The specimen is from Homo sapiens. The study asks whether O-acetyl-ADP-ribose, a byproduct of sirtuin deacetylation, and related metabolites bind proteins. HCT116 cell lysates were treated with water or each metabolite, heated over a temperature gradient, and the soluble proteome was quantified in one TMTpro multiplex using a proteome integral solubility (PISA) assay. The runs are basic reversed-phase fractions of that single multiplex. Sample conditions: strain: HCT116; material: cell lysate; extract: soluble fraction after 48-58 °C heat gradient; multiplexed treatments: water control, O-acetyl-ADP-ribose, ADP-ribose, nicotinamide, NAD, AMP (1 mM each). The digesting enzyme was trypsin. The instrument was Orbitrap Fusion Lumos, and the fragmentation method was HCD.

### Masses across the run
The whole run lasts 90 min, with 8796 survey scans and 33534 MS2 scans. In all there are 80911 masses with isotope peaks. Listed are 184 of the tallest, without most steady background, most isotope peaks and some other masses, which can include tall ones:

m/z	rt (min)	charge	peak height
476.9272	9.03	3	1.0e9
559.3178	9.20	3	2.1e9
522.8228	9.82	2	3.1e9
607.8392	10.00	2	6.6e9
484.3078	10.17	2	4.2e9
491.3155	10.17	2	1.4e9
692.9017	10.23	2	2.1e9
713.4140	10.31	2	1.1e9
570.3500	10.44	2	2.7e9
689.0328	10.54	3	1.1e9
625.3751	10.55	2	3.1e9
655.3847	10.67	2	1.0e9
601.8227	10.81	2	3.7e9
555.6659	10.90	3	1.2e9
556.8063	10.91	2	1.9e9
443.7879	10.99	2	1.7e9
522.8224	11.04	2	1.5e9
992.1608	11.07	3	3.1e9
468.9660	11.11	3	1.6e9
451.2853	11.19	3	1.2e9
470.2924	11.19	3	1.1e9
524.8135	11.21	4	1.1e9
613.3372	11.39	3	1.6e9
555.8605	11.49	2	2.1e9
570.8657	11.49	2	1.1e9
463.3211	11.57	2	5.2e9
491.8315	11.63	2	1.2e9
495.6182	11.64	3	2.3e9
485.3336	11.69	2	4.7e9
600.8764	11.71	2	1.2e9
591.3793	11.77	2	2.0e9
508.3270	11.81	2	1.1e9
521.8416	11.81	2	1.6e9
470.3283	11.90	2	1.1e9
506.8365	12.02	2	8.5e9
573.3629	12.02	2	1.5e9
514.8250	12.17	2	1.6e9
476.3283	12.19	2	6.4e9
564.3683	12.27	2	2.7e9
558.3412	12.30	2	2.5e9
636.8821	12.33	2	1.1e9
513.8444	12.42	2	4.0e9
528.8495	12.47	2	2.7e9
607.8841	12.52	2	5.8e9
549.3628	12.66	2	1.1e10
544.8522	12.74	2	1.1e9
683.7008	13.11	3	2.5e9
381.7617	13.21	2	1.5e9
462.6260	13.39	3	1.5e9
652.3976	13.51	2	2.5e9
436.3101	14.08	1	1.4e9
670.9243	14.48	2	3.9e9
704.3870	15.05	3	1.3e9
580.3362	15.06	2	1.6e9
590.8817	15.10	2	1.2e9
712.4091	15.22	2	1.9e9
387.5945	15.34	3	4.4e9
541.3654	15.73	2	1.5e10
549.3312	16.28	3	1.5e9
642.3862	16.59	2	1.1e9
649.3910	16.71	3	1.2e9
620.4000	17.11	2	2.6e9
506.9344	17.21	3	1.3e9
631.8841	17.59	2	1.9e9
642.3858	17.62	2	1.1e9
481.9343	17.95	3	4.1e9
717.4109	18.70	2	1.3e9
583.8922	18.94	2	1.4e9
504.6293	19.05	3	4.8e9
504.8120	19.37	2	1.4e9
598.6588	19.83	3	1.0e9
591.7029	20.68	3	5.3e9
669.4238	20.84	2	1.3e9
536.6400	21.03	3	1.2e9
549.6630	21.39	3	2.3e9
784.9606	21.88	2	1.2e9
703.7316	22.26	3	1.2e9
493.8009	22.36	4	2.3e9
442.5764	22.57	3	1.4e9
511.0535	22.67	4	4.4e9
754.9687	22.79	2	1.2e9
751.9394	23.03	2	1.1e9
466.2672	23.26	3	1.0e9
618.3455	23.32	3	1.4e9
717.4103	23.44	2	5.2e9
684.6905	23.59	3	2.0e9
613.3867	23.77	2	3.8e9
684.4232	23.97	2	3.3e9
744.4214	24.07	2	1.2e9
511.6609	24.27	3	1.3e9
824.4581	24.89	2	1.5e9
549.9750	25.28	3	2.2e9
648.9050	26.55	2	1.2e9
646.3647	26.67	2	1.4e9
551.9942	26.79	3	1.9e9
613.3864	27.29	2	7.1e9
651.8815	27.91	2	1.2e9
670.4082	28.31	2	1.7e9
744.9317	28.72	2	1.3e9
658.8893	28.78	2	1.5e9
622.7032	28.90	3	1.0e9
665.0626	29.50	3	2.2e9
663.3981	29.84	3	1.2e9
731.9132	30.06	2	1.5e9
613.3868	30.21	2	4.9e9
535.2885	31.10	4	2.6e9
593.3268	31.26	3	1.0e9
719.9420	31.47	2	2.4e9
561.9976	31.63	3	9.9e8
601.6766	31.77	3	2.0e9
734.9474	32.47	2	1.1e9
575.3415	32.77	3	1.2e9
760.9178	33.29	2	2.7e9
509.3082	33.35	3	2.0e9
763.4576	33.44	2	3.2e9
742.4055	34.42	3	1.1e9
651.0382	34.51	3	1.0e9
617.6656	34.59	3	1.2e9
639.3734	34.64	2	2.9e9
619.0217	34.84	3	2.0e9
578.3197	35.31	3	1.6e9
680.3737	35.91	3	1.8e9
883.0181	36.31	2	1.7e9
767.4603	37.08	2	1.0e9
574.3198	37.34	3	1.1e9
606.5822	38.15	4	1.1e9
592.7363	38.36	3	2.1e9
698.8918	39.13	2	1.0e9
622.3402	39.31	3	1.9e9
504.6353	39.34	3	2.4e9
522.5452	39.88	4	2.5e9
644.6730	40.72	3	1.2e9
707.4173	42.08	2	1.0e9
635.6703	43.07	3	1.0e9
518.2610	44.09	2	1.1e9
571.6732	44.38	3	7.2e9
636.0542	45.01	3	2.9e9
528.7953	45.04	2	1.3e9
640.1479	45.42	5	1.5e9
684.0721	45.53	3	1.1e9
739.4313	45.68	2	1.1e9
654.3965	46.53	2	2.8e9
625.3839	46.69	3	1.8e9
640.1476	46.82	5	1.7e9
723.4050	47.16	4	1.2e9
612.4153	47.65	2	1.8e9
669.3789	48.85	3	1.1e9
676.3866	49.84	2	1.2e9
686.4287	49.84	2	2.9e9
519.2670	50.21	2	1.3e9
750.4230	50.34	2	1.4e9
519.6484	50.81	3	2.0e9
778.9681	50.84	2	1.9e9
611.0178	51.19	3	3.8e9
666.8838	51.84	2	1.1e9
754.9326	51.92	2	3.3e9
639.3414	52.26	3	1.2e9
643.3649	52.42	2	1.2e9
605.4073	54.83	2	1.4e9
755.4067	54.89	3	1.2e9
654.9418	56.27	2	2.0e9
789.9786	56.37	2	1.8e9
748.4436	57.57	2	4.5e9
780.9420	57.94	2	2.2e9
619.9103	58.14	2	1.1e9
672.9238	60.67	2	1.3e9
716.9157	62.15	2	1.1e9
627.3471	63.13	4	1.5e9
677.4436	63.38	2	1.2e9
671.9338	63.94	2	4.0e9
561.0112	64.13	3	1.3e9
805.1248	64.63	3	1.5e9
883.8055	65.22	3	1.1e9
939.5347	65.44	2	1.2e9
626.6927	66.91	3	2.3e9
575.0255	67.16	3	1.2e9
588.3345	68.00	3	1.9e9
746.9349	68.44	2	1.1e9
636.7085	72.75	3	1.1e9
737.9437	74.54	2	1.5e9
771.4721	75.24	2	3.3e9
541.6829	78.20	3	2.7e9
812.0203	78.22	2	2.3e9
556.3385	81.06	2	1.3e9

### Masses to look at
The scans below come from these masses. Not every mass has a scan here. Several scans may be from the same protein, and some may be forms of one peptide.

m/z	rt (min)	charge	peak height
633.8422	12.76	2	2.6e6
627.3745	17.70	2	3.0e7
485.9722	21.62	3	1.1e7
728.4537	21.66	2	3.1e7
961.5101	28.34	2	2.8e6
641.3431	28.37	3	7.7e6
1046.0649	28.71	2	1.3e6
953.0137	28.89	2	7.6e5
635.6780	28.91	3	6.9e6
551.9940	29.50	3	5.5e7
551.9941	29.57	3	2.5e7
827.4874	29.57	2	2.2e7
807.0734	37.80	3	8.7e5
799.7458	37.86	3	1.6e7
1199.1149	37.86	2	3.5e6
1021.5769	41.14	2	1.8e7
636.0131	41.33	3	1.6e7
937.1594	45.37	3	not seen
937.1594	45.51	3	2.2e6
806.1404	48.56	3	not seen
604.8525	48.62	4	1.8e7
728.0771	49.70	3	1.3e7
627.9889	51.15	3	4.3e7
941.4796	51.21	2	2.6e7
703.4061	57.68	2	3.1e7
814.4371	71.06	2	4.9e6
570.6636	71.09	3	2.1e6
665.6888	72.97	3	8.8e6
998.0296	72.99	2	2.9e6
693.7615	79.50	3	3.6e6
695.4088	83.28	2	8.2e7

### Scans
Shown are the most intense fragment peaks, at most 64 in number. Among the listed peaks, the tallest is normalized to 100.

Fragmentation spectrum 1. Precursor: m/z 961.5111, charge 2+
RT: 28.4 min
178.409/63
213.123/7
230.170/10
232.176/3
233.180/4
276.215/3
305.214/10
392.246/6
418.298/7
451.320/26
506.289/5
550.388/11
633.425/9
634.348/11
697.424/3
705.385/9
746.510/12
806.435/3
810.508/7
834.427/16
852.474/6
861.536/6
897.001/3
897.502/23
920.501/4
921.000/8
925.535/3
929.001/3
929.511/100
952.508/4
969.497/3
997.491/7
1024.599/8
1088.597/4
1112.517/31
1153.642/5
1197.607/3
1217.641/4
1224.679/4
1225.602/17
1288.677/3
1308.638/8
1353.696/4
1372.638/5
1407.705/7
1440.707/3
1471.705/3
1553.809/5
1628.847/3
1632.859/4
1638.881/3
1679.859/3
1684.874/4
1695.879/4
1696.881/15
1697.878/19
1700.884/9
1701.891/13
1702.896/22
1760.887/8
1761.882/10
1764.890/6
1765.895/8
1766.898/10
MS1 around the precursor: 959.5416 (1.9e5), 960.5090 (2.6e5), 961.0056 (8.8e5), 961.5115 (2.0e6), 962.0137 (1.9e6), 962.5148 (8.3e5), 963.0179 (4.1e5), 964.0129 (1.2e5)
Fragment ions:
451.320	y_1+ +K(tmtpro)
550.388	y_2+ +V
697.424	y_3+ +M(ox)
810.508	y_4+ +L
925.535	y_5+ +D
1088.597	y_6+ +Y
1217.641	y_7+ +E
1288.677	y_8+ +A
392.246	b_1+ +(tmtpro)-S
506.289	b_2+ +N
634.348	b_3+ +Q
705.385	b_4+ +A
834.427	b_5+ +E
997.491	b_6+ +Y
1112.517	b_7+ +D
1225.602	b_8+ +L
1372.638	b_9+ +M(ox)
1471.705	b_10+ +V
633.425	y_3-CH4SO+
746.510	y_4-CH4SO+
861.536	y_5-CH4SO+
1024.599	y_6-CH4SO+
1153.642	y_7-CH4SO+
1224.679	y_8-CH4SO+
1308.638	b_9-CH4SO+
1407.705	b_10-CH4SO+
806.435	a_5+
969.497	a_6+
1197.607	a_8+
929.511	precursor-CH4SO++
952.508	precursor-H2O++
305.214	tag ion
Possible peptides:
* (tmtpro)-SNQAEYDLM(ox)VK(tmtpro) [0.99]

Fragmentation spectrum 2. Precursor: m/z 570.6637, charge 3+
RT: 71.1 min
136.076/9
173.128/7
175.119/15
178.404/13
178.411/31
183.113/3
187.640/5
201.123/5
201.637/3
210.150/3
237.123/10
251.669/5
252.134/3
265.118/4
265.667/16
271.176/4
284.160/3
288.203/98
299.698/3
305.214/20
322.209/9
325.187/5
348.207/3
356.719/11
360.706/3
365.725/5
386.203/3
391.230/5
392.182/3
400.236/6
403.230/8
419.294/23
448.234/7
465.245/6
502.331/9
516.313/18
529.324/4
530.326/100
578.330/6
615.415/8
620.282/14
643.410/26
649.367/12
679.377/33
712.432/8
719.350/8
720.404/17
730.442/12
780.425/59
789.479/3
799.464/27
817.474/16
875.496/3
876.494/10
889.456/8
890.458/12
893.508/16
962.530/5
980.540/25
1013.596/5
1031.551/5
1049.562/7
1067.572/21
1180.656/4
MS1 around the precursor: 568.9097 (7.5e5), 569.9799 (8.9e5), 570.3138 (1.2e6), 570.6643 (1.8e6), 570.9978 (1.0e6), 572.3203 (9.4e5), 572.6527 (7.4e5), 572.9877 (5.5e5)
Fragment ions:
175.119	y_1+ +R
288.203	y_2+ +I
403.230	y_3+ +D
516.313	y_4+ +I
679.377	y_5+ +Y
780.425	y_6+ +T
893.508	y_7+ +L
980.540	y_8+ +S
1067.572	y_9+ +S
1180.656	y_10+ +L
530.326	b_2+ +(tmtpro)-PQ
643.410	b_3+ +L
730.442	b_4+ +S
817.474	b_5+ +S
271.176	y_2-NH3+
386.203	y_3-NH3+
875.496	y_7-H2O+
962.530	y_8-H2O+
1049.562	y_9-H2O+
712.432	b_4-H2O+
799.464	b_5-H2O+
1013.596	b_7-H2O+
502.331	a_2+
615.415	a_3+
789.479	a_5+
173.128	int(LS-CO)
183.113	int(LS-H2O)
201.123	int(LS)
237.123	int(TY-CO)
265.118	int(TY)
392.182	int(YID)
136.076	Y immonium
305.214	tag ion
Possible peptides:
* (tmtpro)-PQLSSLTYIDIR [0.99]

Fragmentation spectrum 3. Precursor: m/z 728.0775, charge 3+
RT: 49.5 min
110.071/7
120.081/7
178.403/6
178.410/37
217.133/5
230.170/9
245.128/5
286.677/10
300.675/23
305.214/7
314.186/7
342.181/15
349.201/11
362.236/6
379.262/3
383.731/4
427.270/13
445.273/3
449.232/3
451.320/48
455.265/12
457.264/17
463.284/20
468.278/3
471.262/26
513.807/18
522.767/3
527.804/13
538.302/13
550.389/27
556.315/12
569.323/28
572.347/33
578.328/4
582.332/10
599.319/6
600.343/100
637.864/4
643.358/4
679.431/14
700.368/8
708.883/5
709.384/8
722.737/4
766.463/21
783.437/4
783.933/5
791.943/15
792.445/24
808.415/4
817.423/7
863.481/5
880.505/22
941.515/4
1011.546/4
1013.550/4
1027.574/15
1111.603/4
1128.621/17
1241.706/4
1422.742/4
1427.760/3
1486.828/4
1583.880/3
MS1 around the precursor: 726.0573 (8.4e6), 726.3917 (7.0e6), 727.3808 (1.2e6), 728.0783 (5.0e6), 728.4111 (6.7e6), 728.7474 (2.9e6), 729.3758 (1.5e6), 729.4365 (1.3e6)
Fragment ions:
451.320	y_1+ +K(tmtpro)
550.389	y_2+ +V
679.431	y_3+ +E
766.463	y_4+ +S
383.731	y_4++
880.505	y_5+ +N
1027.574	y_6+ +F
1128.621	y_7+ +T
1241.706	y_8+ +I
791.943	y_11++ +PPF
362.236	b_1+ +(tmtpro)-G
463.284	b_2+ +T
600.343	b_3+ +H
300.675	b_3++
349.201	b_4++ +P
941.515	b_6+ +PF
471.262	b_6++
527.804	b_7++ +I
578.328	b_8++ +T
708.883	b_10++ +FN
863.481	y_5-NH3+
1111.603	y_7-NH3+
783.437	y_11-NH3++
445.273	b_2-H2O+
582.332	b_3-H2O+
569.323	b_8-H2O++
700.368	b_10-NH3++
808.415	b_12-NH3++
572.347	a_3+
217.133	int(PF-CO)
245.128	int(PF)
342.181	int(PPF)
455.265	int(PPFI)
556.315	int(PPFIT)
110.071	H immonium
120.081	F immonium
305.214	tag ion
709.384	b_10++ isotope
783.933	y_11-NH3++ isotope
792.445	y_11++ isotope
Possible peptides:
* (tmtpro)-GTHPPFITFNSEVK(tmtpro) [0.99]

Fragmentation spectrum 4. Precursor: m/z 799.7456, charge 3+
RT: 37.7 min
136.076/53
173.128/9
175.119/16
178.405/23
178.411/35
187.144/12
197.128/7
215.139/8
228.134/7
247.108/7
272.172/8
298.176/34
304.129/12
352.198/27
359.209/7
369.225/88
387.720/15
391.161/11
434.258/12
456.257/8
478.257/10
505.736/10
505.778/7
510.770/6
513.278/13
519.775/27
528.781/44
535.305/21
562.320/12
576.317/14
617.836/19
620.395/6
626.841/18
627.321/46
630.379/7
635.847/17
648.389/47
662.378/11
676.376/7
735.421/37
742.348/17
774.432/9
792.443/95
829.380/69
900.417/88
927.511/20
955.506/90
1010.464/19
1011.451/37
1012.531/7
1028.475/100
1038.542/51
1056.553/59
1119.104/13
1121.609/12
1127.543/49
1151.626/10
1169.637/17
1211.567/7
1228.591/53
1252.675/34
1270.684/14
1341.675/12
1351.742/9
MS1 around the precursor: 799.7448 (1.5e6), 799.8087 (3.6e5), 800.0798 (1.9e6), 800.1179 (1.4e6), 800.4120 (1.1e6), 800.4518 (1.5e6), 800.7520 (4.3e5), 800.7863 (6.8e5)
Fragment ions:
175.119	y_1+ +R
272.172	y_2+ +P
369.225	y_3+ +P
456.257	y_4+ +S
513.278	y_5+ +G
627.321	y_6+ +N
742.348	y_7+ +D
829.380	y_8+ +S
900.417	y_9+ +A
1028.475	y_10+ +Q
1127.543	y_11+ +V
1228.591	y_12+ +T
1341.675	y_13+ +L
434.258	b_1+ +(tmtpro)-E
535.305	b_2+ +T
648.389	b_3+ +I
735.421	b_4+ +S
792.443	b_5+ +G
955.506	b_6+ +Y
1056.553	b_7+ +T
1169.637	b_8+ +L
1270.684	b_9+ +T
352.198	y_3-NH3+
1010.464	y_10-H2O+
1011.451	y_10-NH3+
505.736	y_10-H2O++
1211.567	y_12-NH3+
630.379	b_3-H2O+
774.432	b_5-H2O+
1038.542	b_7-H2O+
1151.626	b_8-H2O+
1252.675	b_9-H2O+
1351.742	b_10-H2O+
620.395	a_3+
927.511	a_6+
187.144	int(TI-CO)
197.128	int(TI-H2O)
215.139	int(TI)
228.134	int(VQ)
136.076	Y immonium
Possible peptides:
* (tmtpro)-ETISGYTLTVQASDNGSPPR [0.99]

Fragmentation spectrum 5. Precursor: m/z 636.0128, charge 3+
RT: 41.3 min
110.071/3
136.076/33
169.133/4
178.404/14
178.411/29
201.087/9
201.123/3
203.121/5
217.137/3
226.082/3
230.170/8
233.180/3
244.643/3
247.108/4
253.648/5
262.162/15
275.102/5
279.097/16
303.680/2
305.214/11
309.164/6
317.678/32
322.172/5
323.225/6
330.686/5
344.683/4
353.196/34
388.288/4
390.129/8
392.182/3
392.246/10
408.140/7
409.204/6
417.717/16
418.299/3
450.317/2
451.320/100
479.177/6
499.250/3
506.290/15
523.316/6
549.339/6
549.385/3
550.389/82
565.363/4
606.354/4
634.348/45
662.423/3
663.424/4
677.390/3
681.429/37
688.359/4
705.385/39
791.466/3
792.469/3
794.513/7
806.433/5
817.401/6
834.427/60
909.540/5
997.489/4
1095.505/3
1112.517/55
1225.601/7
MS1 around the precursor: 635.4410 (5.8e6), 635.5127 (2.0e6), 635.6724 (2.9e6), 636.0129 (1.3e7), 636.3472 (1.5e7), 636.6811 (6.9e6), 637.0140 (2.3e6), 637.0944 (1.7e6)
Against scan 1, the neutral mass is about 15.99 Da lighter. The peaks in common include scan 1's b_3+, b_4+, b_5+, b_6+, b_7+, b_8+, y_1+ and y_2+. Moved by the same mass: that scan's y_3+ to 681.429, y_4+ to 794.513, y_5+ to 909.540.
Fragment ions:
451.320	y_1+ +K(tmtpro)
550.389	y_2+ +V
681.429	y_3+ +M
794.513	y_4+ +L
909.540	y_5+ +D
392.246	b_1+ +(tmtpro)-S
506.290	b_2+ +N
634.348	b_3+ +Q
705.385	b_4+ +A
834.427	b_5+ +E
997.489	b_6+ +Y
1112.517	b_7+ +D
1225.601	b_8+ +L
688.359	b_4-NH3+
817.401	b_5-NH3+
606.354	a_3+
677.390	a_4+
806.433	a_5+
201.087	int(AE)
279.097	int(YD)
390.129	int(EYD-H2O)
392.182	int(YDL)
408.140	int(EYD)
479.177	int(AEYD)
136.076	Y immonium
305.214	tag ion
Possible peptides:
* (tmtpro)-SNQAEYDLMVK(tmtpro) [0.99]

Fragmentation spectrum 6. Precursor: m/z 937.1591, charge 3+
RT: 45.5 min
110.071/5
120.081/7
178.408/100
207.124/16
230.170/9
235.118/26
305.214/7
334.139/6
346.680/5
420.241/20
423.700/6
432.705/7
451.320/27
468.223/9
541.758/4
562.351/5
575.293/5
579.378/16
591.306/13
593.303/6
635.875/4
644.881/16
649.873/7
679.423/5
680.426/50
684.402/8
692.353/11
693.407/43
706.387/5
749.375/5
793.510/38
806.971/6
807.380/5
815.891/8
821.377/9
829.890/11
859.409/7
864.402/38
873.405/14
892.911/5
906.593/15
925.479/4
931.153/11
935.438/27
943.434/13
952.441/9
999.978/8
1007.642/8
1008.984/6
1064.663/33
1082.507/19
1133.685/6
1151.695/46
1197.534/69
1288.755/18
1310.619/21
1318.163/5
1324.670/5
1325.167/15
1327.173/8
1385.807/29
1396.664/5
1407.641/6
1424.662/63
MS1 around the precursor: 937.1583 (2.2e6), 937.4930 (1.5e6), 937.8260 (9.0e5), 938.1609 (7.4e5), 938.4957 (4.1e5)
Fragment ions:
451.320	y_1+ +K(tmtpro)
579.378	y_2+ +Q
680.426	y_3+ +T
793.510	y_4+ +I
906.593	y_5+ +I
1007.642	y_6+ +T
1064.663	y_7+ +G
1151.695	y_8+ +S
1288.755	y_9+ +H
644.881	y_9++
1385.807	y_10+ +P
693.407	y_10++
806.971	y_12++ +IN
420.241	b_1+ +(tmtpro)-D
591.306	b_3+ +GN
692.353	b_4+ +T
749.375	b_5+ +G
864.402	b_6+ +D
935.438	b_7+ +A
1082.507	b_8+ +F
1197.534	b_9+ +D
1310.619	b_10+ +I
1424.662	b_11+ +N
829.890	b_13++ +PH
873.405	b_14++ +S
952.441	b_16++ +GT
1008.984	b_17++ +I
562.351	y_2-NH3+
1133.685	y_8-H2O+
635.875	y_9-H2O++
684.402	y_10-H2O++
1407.641	b_11-NH3+
821.377	b_13-NH3++
892.911	b_15-H2O++
943.434	b_16-H2O++
999.978	b_17-H2O++
1396.664	a_11+
931.153	precursor-H2O+++
207.124	int(PH-CO)
235.118	int(PH)
334.139	int(DAF)
593.303	int(PHSGTI)
110.071	H immonium
120.081	F immonium
305.214	tag ion
Possible peptides:
* (tmtpro)-DGNTGDAFDINPHSGTIITQK(tmtpro) [0.99]

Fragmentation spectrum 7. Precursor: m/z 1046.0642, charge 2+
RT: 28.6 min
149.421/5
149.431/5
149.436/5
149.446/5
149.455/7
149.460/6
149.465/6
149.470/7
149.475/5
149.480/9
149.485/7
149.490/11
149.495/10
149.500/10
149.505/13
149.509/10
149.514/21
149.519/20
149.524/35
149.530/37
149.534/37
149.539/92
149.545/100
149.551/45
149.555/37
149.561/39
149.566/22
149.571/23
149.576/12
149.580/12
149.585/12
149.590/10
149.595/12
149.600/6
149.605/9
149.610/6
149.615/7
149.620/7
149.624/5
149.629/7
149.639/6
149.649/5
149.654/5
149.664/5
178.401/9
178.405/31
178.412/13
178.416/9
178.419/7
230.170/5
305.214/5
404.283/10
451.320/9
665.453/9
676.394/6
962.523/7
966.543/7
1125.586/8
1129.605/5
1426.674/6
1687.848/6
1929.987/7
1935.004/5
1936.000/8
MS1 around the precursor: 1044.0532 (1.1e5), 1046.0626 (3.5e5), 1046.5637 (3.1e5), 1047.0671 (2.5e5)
Fragment ions:
451.320	y_1+ +K(tmtpro)
665.453	y_3+ +LT
966.543	y_6+ +GED
1129.605	y_7+ +Y
1687.848	y_13+
404.283	b_1+ +(tmtpro)-V
676.394	b_4+ +GSQ
962.523	b_7+ +ATN
1125.586	b_8+ +Y
1426.674	b_11+ +GED
305.214	tag ion
Possible peptides:
* (tmtpro)-VGSQATNYGEDLTK(tmtpro) [0.75]

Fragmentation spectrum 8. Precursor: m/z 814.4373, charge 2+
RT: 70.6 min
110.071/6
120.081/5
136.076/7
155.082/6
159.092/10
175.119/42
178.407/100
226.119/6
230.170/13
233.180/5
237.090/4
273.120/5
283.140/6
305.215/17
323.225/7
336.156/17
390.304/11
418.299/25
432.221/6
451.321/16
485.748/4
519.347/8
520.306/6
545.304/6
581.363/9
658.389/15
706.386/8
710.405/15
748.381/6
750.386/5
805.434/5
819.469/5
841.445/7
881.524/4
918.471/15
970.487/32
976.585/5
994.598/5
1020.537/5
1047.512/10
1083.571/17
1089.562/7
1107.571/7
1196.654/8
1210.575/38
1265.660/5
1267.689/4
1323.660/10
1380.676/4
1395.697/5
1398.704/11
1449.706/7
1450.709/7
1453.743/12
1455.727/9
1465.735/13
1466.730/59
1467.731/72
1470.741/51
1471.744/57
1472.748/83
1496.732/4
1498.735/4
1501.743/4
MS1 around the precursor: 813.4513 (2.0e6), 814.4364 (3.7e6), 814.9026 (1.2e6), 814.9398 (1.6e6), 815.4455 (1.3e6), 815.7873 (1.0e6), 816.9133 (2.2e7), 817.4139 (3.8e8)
Fragment ions:
175.119	y_1+ +R
432.221	y_4+ +AAD
545.304	y_5+ +L
658.389	y_6+ +I
918.471	y_8+ +ME
1047.512	y_9+ +E
1210.575	y_10+ +Y
418.299	b_1+ +(tmtpro)-L
581.363	b_2+ +Y
710.405	b_3+ +E
841.445	b_4+ +M
970.487	b_5+ +E
1083.571	b_6+ +I
1196.654	b_7+ +L
1267.689	b_8+ +A
273.120	y_2-NH3+
390.304	a_1+
805.434	precursor-H2O++
136.076	Y immonium
305.215	tag ion
Possible peptides:
* (tmtpro)-LYEMEILAADR [0.99]

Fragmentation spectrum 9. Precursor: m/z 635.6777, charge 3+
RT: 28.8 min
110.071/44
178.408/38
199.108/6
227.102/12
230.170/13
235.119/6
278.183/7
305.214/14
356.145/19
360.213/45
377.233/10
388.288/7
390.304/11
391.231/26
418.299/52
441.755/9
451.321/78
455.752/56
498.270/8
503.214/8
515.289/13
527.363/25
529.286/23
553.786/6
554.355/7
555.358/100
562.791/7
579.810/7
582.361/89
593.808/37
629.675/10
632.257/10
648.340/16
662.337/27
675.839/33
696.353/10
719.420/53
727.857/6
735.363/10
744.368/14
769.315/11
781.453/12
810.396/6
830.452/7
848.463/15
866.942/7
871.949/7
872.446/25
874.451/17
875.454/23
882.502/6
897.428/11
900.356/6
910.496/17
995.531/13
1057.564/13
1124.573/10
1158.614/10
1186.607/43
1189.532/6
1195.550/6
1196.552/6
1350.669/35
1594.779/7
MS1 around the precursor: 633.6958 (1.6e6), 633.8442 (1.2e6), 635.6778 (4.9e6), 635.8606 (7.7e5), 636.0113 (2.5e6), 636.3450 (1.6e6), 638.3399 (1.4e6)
Fragment ions:
451.321	y_1+ +K(tmtpro)
582.361	y_2+ +M
719.420	y_3+ +H
360.213	y_3++
848.463	y_4+ +E
995.531	y_5+ +F
498.270	y_5++
1124.573	y_6+ +E
562.791	y_6++
1350.669	y_8+ +PE
675.839	y_8++
744.368	y_9++ +H
418.299	b_1+ +(tmtpro)-L
555.358	b_2+ +H
278.183	b_2++
781.453	b_4+ +PE
391.231	b_4++
910.496	b_5+ +E
455.752	b_5++
1057.564	b_6+ +F
529.286	b_6++
1186.607	b_7+ +E
593.808	b_7++
662.337	b_8++ +H
727.857	b_9++ +M
830.452	y_4-H2O+
553.786	y_6-H2O++
735.363	y_9-H2O++
390.304	a_1+
527.363	a_2+
882.502	a_5+
1158.614	a_7+
629.675	precursor-H2O+++
199.108	int(PE-CO)
227.102	int(PE)
235.119	int(HP)
356.145	int(PEE)
503.214	int(PEEF)
632.257	int(PEEFE)
769.315	int(PEEFEH)
110.071	H immonium
305.214	tag ion
Possible peptides:
* (tmtpro)-LHPEEFEHMK(tmtpro) [0.99]

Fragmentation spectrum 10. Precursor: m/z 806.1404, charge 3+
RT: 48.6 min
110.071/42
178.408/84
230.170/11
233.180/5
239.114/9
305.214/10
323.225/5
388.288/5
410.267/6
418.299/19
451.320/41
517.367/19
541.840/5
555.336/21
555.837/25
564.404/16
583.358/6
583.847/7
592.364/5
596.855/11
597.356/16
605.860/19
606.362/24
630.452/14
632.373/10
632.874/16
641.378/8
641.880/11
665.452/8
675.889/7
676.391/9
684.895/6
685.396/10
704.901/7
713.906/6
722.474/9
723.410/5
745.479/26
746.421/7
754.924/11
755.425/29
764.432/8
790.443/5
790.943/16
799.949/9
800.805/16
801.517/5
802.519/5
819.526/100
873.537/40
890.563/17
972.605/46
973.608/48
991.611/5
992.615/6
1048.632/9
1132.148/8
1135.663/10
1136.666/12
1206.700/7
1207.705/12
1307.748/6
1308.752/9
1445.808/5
Fragment ions:
451.320	y_1+ +K(tmtpro)
564.404	y_2+ +L
665.452	y_3+ +T
722.474	y_4+ +G
819.526	y_5+ +P
410.267	y_5++
890.563	y_6+ +A
991.611	y_7+ +T
1048.632	y_8+ +G
1135.663	y_9+ +S
1206.700	y_10+ +A
1307.748	y_11+ +T
418.299	b_1+ +(tmtpro)-L
517.367	b_2+ +V
630.452	b_3+ +L
745.479	b_4+ +D
873.537	b_5+ +Q
972.605	b_6+ +V
555.336	b_7++ +H
605.860	b_8++ +T
641.378	b_9++ +A
684.895	b_10++ +S
801.517	y_5-H2O+
973.608	y_7-H2O+
713.906	y_12-H2O++
596.855	b_8-H2O++
632.373	b_9-H2O++
675.889	b_10-H2O++
754.924	b_12-H2O++
790.443	b_13-H2O++
239.114	int(HT)
110.071	H immonium
305.214	tag ion
555.837	b_7++ isotope
597.356	b_8-H2O++ isotope
606.362	b_8++ isotope
641.880	b_9++ isotope
676.391	b_10-H2O++ isotope
992.615	y_7+ isotope
1136.666	y_9+ isotope
1308.752	y_11+ isotope
Possible peptides:
* (tmtpro)-LVLDQVHTASGTAPGTLK(tmtpro) [0.99]

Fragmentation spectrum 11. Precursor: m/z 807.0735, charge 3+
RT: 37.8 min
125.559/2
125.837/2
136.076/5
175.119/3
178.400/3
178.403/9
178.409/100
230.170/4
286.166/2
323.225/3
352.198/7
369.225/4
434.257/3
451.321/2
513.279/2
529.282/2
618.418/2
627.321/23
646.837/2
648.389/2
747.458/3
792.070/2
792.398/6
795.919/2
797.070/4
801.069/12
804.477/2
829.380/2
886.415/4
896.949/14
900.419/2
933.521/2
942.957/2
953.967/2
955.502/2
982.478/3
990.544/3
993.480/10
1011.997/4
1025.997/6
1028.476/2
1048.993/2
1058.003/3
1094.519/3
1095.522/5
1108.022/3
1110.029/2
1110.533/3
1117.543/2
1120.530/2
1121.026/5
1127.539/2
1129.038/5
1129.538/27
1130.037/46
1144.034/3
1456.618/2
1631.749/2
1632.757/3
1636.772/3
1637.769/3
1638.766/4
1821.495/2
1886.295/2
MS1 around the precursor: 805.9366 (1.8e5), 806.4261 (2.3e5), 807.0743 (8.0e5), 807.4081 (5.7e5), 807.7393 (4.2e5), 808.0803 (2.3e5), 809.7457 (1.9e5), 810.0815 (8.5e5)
Fragment ions: nothing assigned
Possible peptides: no peptide assigned

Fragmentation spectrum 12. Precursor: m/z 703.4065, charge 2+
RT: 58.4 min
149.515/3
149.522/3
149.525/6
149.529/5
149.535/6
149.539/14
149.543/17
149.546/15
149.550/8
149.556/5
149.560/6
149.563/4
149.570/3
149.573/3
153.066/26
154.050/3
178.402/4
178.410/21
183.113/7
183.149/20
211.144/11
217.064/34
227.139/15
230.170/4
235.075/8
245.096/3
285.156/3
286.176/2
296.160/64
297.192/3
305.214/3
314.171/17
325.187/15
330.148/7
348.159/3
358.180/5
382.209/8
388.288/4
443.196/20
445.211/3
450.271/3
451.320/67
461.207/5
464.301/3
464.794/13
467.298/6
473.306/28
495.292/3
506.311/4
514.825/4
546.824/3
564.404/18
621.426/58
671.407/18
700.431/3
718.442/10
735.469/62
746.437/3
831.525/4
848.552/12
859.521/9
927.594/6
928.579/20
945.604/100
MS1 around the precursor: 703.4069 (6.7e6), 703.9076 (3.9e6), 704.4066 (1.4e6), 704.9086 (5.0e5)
Fragment ions:
451.320	y_1+ +K(tmtpro)
564.404	y_2+ +L
621.426	y_3+ +G
735.469	y_4+ +N
848.552	y_5+ +L
945.604	y_6+ +P
473.306	y_6++
546.824	y_7++ +M(ox)
227.139	b_2+ +(ac)-AL
314.171	b_3+ +S
461.207	b_4+ +M(ox)
718.442	y_4-NH3+
831.525	y_5-NH3+
928.579	y_6-NH3+
464.794	y_6-NH3++
514.825	y_7-CH4SO++
296.160	b_3-H2O+
443.196	b_4-H2O+
286.176	a_3+
671.407	precursor-CH4SO++
183.149	int(PL-CO)
211.144	int(PL)
217.064	int(SM(ox)-H2O)
235.075	int(SM(ox))
245.096	int(M(ox)P)
285.156	int(LNG)
325.187	int(PLN)
330.148	int(LSM(ox)-H2O)
348.159	int(LSM(ox))
358.180	int(M(ox)PL)
382.209	int(PLNG)
445.211	int(LSM(ox)P)
495.292	int(PLNGL)
305.214	tag ion
Possible peptides:
* (ac)-ALSM(ox)PLNGLK(tmtpro) [0.99]

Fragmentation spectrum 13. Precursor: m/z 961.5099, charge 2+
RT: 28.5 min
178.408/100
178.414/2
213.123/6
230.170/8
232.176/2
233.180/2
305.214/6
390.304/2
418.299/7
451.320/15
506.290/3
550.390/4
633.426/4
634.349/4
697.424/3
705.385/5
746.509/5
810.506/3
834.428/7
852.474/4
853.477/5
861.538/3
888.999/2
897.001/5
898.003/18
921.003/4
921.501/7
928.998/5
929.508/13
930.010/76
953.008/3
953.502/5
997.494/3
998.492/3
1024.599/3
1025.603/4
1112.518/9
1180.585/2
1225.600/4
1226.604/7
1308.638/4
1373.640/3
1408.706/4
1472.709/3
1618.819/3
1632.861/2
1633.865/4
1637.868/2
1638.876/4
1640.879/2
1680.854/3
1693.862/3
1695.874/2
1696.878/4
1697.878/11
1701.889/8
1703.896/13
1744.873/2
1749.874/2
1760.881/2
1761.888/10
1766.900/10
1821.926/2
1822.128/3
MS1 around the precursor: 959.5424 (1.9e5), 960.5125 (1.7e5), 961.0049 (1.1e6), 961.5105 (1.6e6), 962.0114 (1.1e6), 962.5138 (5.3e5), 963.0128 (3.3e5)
The same precursor as scan 1 and at about the same time. Recurring here: scan 1's b_5+, b_6+, b_7+, b_8+, y_1+, y_2+, y_3+ and y_4+.
Fragment ions:
451.320	y_1+ +K(tmtpro)
550.390	y_2+ +V
697.424	y_3+ +M(ox)
810.506	y_4+ +L
506.290	b_2+ +(tmtpro)-SN
634.349	b_3+ +Q
705.385	b_4+ +A
834.428	b_5+ +E
997.494	b_6+ +Y
1112.518	b_7+ +D
1225.600	b_8+ +L
633.426	y_3-CH4SO+
746.509	y_4-CH4SO+
861.538	y_5-CH4SO+
1024.599	y_6-CH4SO+
1308.638	b_9-CH4SO+
953.008	precursor-NH3++
305.214	tag ion
953.502	precursor-NH3++ isotope
998.492	b_6+ isotope
Possible peptides:
* (tmtpro)-SNQAEYDLM(ox)VK(tmtpro) [0.90]

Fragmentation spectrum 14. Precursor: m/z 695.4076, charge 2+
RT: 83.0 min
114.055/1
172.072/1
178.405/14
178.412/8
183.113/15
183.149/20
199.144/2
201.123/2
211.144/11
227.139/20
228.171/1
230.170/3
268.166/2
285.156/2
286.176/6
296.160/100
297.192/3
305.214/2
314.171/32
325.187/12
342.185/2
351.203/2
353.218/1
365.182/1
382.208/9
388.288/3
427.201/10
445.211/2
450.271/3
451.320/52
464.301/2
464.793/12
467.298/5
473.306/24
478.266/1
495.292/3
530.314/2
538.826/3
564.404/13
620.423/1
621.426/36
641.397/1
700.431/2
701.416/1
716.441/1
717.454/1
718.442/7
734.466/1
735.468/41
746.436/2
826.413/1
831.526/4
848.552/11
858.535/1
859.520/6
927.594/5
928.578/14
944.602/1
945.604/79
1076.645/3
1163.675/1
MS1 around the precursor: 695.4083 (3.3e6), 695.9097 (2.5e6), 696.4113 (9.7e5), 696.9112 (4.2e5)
Compared with scan 12, the neutral mass is about 16.00 Da lighter. The peaks in common include that scan's b_3+, y_1+, y_2+, y_3+, y_4+, y_5+, y_6+ and y_6++. Shifted by that mass, divided by the ion's charge: that scan's b_4+ to 445.211, y_7++ to 538.826.
Fragment ions:
451.320	y_1+ +K(tmtpro)
564.404	y_2+ +L
621.426	y_3+ +G
735.468	y_4+ +N
848.552	y_5+ +L
945.604	y_6+ +P
473.306	y_6++
1076.645	y_7+ +M
538.826	y_7++
1163.675	y_8+ +S
114.055	b_1+ +(ac)-A
227.139	b_2+ +L
314.171	b_3+ +S
445.211	b_4+ +M
826.413	b_8+
717.454	y_4-H2O+
718.442	y_4-NH3+
831.526	y_5-NH3+
928.578	y_6-NH3+
464.793	y_6-NH3++
530.314	y_7-NH3++
296.160	b_3-H2O+
427.201	b_4-H2O+
199.144	a_2+
286.176	a_3+
172.072	int(NG)
183.113	int(LS-H2O)
183.149	int(PL-CO)
201.123	int(LS)
211.144	int(PL)
285.156	int(LNG)
325.187	int(PLN)
342.185	int(MPL)
382.208	int(PLNG)
495.292	int(PLNGL)
305.214	tag ion
Possible peptides:
* (ac)-ALSMPLNGLK(tmtpro) [0.99]

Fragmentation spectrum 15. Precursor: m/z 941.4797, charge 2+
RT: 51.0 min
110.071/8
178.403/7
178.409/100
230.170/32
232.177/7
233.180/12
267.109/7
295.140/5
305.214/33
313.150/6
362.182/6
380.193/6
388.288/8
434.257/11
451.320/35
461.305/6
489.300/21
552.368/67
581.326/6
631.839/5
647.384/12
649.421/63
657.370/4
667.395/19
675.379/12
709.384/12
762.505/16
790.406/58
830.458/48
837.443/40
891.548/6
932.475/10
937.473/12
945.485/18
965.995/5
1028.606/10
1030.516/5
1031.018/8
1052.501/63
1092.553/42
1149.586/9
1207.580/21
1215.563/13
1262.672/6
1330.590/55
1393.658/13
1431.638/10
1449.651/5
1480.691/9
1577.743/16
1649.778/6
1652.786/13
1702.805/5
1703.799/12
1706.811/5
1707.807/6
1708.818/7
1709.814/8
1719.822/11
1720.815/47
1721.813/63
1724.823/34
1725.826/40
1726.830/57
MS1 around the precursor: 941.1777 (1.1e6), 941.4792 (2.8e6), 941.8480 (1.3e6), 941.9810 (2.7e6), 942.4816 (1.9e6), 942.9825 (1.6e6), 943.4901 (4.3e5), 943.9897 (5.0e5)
Fragment ions:
451.320	y_1+ +K(tmtpro)
552.368	y_2+ +T
667.395	y_3+ +D
830.458	y_4+ +Y
945.485	y_5+ +D
1092.553	y_6+ +F
1207.580	y_7+ +D
1393.658	y_8+ +W
1480.691	y_9+ +S
489.300	b_2+ +(tmtpro)-PS
675.379	b_3+ +W
790.406	b_4+ +D
937.473	b_5+ +F
1052.501	b_6+ +D
1215.563	b_7+ +Y
1330.590	b_8+ +D
1431.638	b_9+ +T
657.370	b_3-H2O+
461.305	a_2+
647.384	a_3+
932.475	precursor-H2O++
305.214	tag ion
Possible peptides:
* (tmtpro)-PSWDFDYDTK(tmtpro) [0.99]

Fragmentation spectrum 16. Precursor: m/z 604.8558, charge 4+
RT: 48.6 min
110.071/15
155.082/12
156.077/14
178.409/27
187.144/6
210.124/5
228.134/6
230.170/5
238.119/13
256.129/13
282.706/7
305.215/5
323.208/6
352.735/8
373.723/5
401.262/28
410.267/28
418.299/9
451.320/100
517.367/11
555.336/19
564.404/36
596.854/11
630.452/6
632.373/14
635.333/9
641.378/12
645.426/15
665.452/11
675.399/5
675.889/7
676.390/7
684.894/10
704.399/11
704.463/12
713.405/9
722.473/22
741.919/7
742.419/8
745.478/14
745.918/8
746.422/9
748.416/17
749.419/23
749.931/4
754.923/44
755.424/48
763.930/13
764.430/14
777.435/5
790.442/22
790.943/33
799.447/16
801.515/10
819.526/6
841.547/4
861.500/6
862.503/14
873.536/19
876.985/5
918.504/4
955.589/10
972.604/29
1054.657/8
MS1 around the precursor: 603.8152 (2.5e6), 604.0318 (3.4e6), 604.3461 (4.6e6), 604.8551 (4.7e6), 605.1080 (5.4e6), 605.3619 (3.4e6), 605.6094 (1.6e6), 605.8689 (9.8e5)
The same neutral mass as scan 10, in a different charge state and at about the same time. Shared peaks include scan 10's b_9++, b_10++, y_1+, y_2+, y_3+, y_4+, y_5+ and y_5++.
Fragment ions:
451.320	y_1+ +K(tmtpro)
564.404	y_2+ +L
282.706	y_2++
665.452	y_3+ +T
722.473	y_4+ +G
819.526	y_5+ +P
410.267	y_5++
418.299	b_1+ +(tmtpro)-L
517.367	b_2+ +V
630.452	b_3+ +L
745.478	b_4+ +D
873.536	b_5+ +Q
972.604	b_6+ +V
555.336	b_7++ +H
641.378	b_9++ +TA
684.894	b_10++ +S
713.405	b_11++ +G
763.930	b_12++ +T
799.447	b_13++ +A
704.463	y_4-H2O+
352.735	y_4-H2O++
801.515	y_5-H2O+
401.262	y_5-H2O++
596.854	b_8-H2O++
632.373	b_9-H2O++
675.889	b_10-H2O++
704.399	b_11-H2O++
754.923	b_12-H2O++
790.442	b_13-H2O++
918.504	b_16-NH3++
155.082	int(PG)
228.134	int(QV)
238.119	int(PGT-H2O)
256.129	int(PGT)
110.071	H immonium
305.215	tag ion
676.390	b_10-H2O++ isotope
755.424	b_12-H2O++ isotope
764.430	b_12++ isotope
790.943	b_13-H2O++ isotope
Possible peptides:
* (tmtpro)-LVLDQVHTASGTAPGTLK(tmtpro) [0.99]

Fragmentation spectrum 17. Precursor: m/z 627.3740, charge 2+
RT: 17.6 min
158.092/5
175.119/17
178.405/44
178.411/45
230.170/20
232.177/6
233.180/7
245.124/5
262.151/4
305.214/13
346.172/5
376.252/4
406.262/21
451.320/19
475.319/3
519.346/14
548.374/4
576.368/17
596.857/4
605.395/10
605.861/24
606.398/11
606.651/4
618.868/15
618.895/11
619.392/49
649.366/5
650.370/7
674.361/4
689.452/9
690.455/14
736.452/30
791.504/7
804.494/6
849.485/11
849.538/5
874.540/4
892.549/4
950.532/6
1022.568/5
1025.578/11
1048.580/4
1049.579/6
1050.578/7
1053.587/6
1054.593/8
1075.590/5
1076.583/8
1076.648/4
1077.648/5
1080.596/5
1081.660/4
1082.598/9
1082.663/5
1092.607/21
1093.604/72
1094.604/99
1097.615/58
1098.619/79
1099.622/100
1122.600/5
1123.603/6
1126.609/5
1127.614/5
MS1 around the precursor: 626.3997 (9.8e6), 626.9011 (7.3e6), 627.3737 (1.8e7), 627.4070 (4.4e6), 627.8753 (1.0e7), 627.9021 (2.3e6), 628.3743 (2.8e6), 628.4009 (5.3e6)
Fragment ions:
175.119	y_1+ +R
262.151	y_2+ +S
406.262	b_1+ +(tmtpro)-T
576.368	b_3+ +GL
689.452	b_4+ +I
158.092	y_1-NH3+
245.124	y_2-NH3+
346.172	y_3-NH3+
548.374	a_3+
305.214	tag ion
Possible peptides:
* (tmtpro)-TGLITTTSR [0.90]

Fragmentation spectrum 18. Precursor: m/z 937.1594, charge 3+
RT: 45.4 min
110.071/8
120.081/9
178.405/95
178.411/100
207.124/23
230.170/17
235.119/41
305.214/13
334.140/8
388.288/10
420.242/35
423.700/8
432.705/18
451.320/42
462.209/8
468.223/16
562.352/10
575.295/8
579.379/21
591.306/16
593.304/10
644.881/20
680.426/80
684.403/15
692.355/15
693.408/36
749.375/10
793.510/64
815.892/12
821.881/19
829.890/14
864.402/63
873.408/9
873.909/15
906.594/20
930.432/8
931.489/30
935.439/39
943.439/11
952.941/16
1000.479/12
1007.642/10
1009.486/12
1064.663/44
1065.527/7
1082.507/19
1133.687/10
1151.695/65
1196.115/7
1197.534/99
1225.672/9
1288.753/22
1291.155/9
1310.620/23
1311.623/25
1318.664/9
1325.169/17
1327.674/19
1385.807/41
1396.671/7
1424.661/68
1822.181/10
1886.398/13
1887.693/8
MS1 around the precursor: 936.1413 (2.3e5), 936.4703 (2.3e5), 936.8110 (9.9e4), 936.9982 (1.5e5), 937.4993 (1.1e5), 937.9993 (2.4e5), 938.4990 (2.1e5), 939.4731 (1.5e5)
The same precursor as scan 6 and at about the same time. Recurring here: scan 6's y_5+, y_6+, y_7+, y_8+, y_9+, y_9++, y_10+ and y_10++.
Fragment ions:
451.320	y_1+ +K(tmtpro)
579.379	y_2+ +Q
680.426	y_3+ +T
793.510	y_4+ +I
906.594	y_5+ +I
1007.642	y_6+ +T
1064.663	y_7+ +G
1151.695	y_8+ +S
1288.753	y_9+ +H
644.881	y_9++
1385.807	y_10+ +P
693.408	y_10++
420.242	b_1+ +(tmtpro)-D
591.306	b_3+ +GN
692.355	b_4+ +T
749.375	b_5+ +G
864.402	b_6+ +D
935.439	b_7+ +A
1082.507	b_8+ +F
1197.534	b_9+ +D
1310.620	b_10+ +I
1424.661	b_11+ +N
829.890	b_13++ +PH
873.408	b_14++ +S
1065.527	b_18++
562.352	y_2-NH3+
1133.687	y_8-H2O+
684.403	y_10-H2O++
943.439	b_16-H2O++
1000.479	b_17-NH3++
1396.671	a_11+
931.489	precursor-NH3+++
207.124	int(PH-CO)
235.119	int(PH)
334.140	int(DAF)
593.304	int(PHSGTI)
110.071	H immonium
120.081	F immonium
305.214	tag ion
873.909	b_14++ isotope
1311.623	b_10+ isotope
Possible peptides:
* (tmtpro)-DGNTGDAFDINPHSGTIITQK(tmtpro) [0.99]

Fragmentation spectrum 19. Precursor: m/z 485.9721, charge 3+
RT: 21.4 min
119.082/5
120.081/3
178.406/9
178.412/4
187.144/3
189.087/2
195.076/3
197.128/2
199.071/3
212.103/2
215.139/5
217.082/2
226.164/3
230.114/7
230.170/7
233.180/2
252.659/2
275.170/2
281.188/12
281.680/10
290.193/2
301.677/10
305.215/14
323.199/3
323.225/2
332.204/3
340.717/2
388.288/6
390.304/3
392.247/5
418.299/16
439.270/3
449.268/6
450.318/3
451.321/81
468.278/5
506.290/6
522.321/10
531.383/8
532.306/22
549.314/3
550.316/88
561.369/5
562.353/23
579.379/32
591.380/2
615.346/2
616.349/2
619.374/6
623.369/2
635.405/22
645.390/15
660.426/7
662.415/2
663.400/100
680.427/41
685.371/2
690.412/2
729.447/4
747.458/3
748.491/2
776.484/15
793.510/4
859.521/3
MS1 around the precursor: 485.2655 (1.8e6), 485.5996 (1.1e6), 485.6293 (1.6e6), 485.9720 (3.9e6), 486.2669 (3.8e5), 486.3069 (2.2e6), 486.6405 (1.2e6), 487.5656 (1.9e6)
Relative to scan 6, this peptide measures about 1353.56 Da lighter. Shared peaks include that scan's y_1+, y_2+, y_3+ and y_4+.
Fragment ions:
451.321	y_1+ +K(tmtpro)
226.164	y_1++
579.379	y_2+ +Q
290.193	y_2++
680.427	y_3+ +T
340.717	y_3++
793.510	y_4+ +I
392.247	b_1+ +(tmtpro)-S
449.268	b_2+ +G
550.316	b_3+ +T
663.400	b_4+ +I
776.484	b_5+ +I
561.369	y_2-H2O+
562.353	y_2-NH3+
281.680	y_2-NH3++
662.415	y_3-H2O+
332.204	y_3-NH3++
532.306	b_3-H2O+
645.390	b_4-H2O+
859.521	b_6-H2O+
522.321	a_3+
635.405	a_4+
748.491	a_5+
187.144	int(TI-CO)
197.128	int(TI-H2O)
212.103	int(TQ-H2O)
215.139	int(TI)
230.114	int(TQ)
305.215	tag ion
Possible peptides:
* (tmtpro)-SGTIITQK(tmtpro) [0.99]

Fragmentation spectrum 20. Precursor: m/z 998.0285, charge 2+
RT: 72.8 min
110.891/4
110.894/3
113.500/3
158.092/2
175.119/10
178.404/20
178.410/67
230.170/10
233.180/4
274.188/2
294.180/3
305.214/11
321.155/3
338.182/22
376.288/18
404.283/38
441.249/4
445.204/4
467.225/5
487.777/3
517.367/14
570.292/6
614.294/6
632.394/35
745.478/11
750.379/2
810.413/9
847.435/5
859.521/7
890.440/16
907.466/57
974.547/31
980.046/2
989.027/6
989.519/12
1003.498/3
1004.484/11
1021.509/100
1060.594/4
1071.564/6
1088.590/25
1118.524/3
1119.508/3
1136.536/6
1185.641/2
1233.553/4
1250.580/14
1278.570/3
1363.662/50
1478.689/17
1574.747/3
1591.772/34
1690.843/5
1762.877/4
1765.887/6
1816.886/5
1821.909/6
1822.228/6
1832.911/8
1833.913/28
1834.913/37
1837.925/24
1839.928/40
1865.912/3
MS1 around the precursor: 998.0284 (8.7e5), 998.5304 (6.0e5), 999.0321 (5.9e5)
Fragment ions:
175.119	y_1+ +R
338.182	y_2+ +Y
467.225	y_3+ +E
614.294	y_4+ +F
810.413	y_6+ +PV
907.466	y_7+ +P
1021.509	y_8+ +N
1136.536	y_9+ +D
1250.580	y_10+ +N
1363.662	y_11+ +I
1478.689	y_12+ +D
1591.772	y_13+ +L
404.283	b_1+ +(tmtpro)-V
517.367	b_2+ +L
632.394	b_3+ +D
745.478	b_4+ +I
859.521	b_5+ +N
974.547	b_6+ +D
1088.590	b_7+ +N
1185.641	b_8+ +P
158.092	y_1-NH3+
321.155	y_2-NH3+
890.440	y_7-NH3+
1003.498	y_8-H2O+
1004.484	y_8-NH3+
1118.524	y_9-H2O+
1119.508	y_9-NH3+
1233.553	y_10-NH3+
1574.747	y_13-NH3+
1071.564	b_7-NH3+
376.288	a_1+
1060.594	a_7+
989.027	precursor-H2O++
989.519	precursor-NH3++
294.180	int(PPV)
441.249	int(PPVF)
570.292	int(PPVFE)
305.214	tag ion
Possible peptides:
* (tmtpro)-VLDINDNPPVFEYR [0.99]

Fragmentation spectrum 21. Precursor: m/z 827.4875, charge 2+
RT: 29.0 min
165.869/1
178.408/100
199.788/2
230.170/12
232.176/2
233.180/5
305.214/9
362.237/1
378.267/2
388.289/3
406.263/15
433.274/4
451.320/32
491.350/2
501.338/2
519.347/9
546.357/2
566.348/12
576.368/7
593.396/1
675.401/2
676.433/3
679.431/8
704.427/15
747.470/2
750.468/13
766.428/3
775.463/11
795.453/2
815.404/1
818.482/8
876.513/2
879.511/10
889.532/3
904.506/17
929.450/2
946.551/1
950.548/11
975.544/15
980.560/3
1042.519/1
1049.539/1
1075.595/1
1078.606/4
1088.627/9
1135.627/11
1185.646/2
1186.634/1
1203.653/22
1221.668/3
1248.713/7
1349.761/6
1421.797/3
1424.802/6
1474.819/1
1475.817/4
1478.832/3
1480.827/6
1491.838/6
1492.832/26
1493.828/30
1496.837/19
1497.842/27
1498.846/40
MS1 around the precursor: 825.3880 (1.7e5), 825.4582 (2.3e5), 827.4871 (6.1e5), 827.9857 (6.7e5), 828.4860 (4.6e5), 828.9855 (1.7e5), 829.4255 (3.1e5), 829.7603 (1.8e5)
Fragment ions:
451.320	y_1+ +K(tmtpro)
566.348	y_2+ +D
679.431	y_3+ +L
750.468	y_4+ +A
879.511	y_5+ +E
950.548	y_6+ +A
1078.606	y_7+ +Q
1135.627	y_8+ +G
1248.713	y_9+ +L
406.263	b_1+ +(tmtpro)-T
519.347	b_2+ +L
576.368	b_3+ +G
704.427	b_4+ +Q
775.463	b_5+ +A
904.506	b_6+ +E
975.544	b_7+ +A
1088.627	b_8+ +L
1203.653	b_9+ +D
501.338	b_2-H2O+
1185.646	b_9-H2O+
1186.634	b_9-NH3+
378.267	a_1+
491.350	a_2+
676.433	a_4+
747.470	a_5+
876.513	a_6+
818.482	precursor-H2O++
305.214	tag ion
Possible peptides:
* (tmtpro)-TLGQAEALDK(tmtpro) [0.99]

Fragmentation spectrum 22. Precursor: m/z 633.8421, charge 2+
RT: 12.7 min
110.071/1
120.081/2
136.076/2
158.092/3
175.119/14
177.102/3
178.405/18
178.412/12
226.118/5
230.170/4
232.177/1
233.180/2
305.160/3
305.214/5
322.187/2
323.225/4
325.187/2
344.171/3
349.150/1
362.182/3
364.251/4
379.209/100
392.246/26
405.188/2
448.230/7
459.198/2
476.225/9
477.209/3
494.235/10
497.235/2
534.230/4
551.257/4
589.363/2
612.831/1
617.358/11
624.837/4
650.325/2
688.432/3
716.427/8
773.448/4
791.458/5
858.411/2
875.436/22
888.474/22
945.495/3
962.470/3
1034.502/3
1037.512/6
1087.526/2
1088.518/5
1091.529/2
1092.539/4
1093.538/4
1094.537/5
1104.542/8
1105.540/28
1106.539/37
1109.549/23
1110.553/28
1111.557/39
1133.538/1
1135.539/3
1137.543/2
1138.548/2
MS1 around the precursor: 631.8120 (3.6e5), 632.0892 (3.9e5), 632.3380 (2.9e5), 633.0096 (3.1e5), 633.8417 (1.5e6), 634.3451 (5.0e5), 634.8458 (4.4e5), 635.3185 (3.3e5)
Fragment ions:
175.119	y_1+ +R
322.187	y_2+ +F
379.209	y_3+ +G
494.235	y_4+ +N(deam)
551.257	y_5+ +G
650.325	y_6+ +V
875.436	y_8+ +PQ
392.246	b_1+ +(tmtpro)-S
617.358	b_3+ +PQ
716.427	b_4+ +V
773.448	b_5+ +G
888.474	b_6+ +N(deam)
945.495	b_7+ +G
158.092	y_1-NH3+
305.160	y_2-NH3+
362.182	y_3-NH3+
476.225	y_4-H2O+
477.209	y_4-NH3+
534.230	y_5-NH3+
858.411	y_8-NH3+
364.251	a_1+
589.363	a_3+
688.432	a_4+
624.837	precursor-H2O++
226.118	int(PQ)
325.187	int(PQV)
497.235	int(PQVGN(deam))
120.081	F immonium
305.214	tag ion
Possible peptides:
* (tmtpro)-SPQVGN(deam)GFR [0.99]

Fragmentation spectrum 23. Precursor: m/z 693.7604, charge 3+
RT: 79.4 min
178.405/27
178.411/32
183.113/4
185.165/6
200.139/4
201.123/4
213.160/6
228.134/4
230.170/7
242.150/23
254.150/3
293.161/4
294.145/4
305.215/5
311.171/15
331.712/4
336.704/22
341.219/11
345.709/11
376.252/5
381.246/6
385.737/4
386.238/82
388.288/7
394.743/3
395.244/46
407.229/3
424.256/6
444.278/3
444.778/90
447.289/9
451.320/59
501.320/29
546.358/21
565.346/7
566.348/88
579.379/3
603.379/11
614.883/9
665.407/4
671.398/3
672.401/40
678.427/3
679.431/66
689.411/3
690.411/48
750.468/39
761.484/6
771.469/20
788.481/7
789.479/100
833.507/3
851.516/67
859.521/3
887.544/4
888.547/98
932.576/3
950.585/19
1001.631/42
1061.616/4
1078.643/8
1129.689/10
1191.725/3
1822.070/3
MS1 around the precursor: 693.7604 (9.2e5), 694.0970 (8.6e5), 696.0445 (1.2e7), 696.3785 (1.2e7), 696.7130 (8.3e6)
Fragment ions:
451.320	y_1+ +K(tmtpro)
566.348	y_2+ +D
679.431	y_3+ +L
750.468	y_4+ +A
851.516	y_5+ +T
950.585	y_6+ +V
1078.643	y_7+ +Q
1191.725	y_8+ +L
376.252	b_1+ +(tmtpro)-A
447.289	b_2+ +A
546.358	b_3+ +V
603.379	b_4+ +G
690.411	b_5+ +S
789.479	b_6+ +V
888.547	b_7+ +V
1001.631	b_8+ +L
1129.689	b_9+ +Q
833.507	y_5-H2O+
932.576	y_6-H2O+
1061.616	y_7-NH3+
672.401	b_5-H2O+
771.469	b_6-H2O+
761.484	a_6+
183.113	int(VT-H2O)
185.165	int(VL-CO)
200.139	int(QV-CO)
201.123	int(VT)
213.160	int(VL)
228.134	int(QV)
242.150	int(LQ)
341.219	int(VLQ)
305.215	tag ion
Possible peptides:
* (tmtpro)-AAVGSVVLQVTALDK(tmtpro) [0.99]

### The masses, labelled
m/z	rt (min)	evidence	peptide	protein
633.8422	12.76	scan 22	(tmtpro)-SPQVGN(deam)GFR	FAT1
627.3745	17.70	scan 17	(tmtpro)-TGLITTTSR	FAT1 (or a close relative)
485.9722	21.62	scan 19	(tmtpro)-SGTIITQK(tmtpro)	FAT1
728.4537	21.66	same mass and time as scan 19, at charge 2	(tmtpro)-SGTIITQK(tmtpro)	FAT1
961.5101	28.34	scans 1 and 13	(tmtpro)-SNQAEYDLM(ox)VK(tmtpro)	FAT1
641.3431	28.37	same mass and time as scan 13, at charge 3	(tmtpro)-SNQAEYDLM(ox)VK(tmtpro)	FAT1
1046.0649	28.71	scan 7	(tmtpro)-VGSQATNYGEDLTK(tmtpro) (uncertain)	RCN1, if the peptide is right
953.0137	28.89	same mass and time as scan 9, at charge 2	(tmtpro)-LHPEEFEHMK(tmtpro)	RCN1
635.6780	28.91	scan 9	(tmtpro)-LHPEEFEHMK(tmtpro)	RCN1
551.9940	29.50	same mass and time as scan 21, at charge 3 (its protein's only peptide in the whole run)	(tmtpro)-TLGQAEALDK(tmtpro)	AK4 (rests on one peptide)
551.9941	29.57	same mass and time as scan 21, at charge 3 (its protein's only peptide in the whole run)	(tmtpro)-TLGQAEALDK(tmtpro)	AK4 (rests on one peptide)
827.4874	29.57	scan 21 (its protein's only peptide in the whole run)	(tmtpro)-TLGQAEALDK(tmtpro)	AK4 (rests on one peptide)
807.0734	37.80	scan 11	no label	-
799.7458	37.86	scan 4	(tmtpro)-ETISGYTLTVQASDNGSPPR	FAT1
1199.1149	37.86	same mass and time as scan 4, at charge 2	(tmtpro)-ETISGYTLTVQASDNGSPPR	FAT1
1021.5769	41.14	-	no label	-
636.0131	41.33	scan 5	(tmtpro)-SNQAEYDLMVK(tmtpro)	FAT1
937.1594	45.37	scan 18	(tmtpro)-DGNTGDAFDINPHSGTIITQK(tmtpro)	FAT1
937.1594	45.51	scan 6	(tmtpro)-DGNTGDAFDINPHSGTIITQK(tmtpro)	FAT1
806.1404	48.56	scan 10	(tmtpro)-LVLDQVHTASGTAPGTLK(tmtpro)	FAT1
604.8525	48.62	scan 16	(tmtpro)-LVLDQVHTASGTAPGTLK(tmtpro)	FAT1
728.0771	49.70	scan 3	(tmtpro)-GTHPPFITFNSEVK(tmtpro)	CLIC4
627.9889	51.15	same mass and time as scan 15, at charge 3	(tmtpro)-PSWDFDYDTK(tmtpro)	FAT1
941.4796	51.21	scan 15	(tmtpro)-PSWDFDYDTK(tmtpro)	FAT1
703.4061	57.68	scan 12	(ac)-ALSM(ox)PLNGLK(tmtpro)	CLIC4
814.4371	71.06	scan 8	(tmtpro)-LYEMEILAADR	FAT1
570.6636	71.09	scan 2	(tmtpro)-PQLSSLTYIDIR	FAT1
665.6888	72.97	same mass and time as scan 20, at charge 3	(tmtpro)-VLDINDNPPVFEYR	FAT1
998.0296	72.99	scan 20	(tmtpro)-VLDINDNPPVFEYR	FAT1
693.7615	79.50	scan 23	(tmtpro)-AAVGSVVLQVTALDK(tmtpro)	FAT1
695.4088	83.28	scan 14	(ac)-ALSMPLNGLK(tmtpro)	CLIC4

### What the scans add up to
- Scans 1, 2, 4, 5, 6, 8, 10, 13, 15, 16, 17, 18, 19, 20, 22 and 23: 12 peptides of Protocadherin Fat 1 (FAT1, Q14517). These scans cover residues 217-227, 1193-1201, 1575-1589, 1628-1638, 1703-1723, 3220-3233, 3401-3420, 3523-3534, 3925-3942, 3966-3974 and 4326-4335 of its 4588 residues. 1 of the peptides could also come from a close relative.
- Scans 3, 12 and 14: 2 peptides of Chloride intracellular channel protein 4 (CLIC4, Q9Y696). These scans cover residues 2-11 and 72-85 of its 253 residues.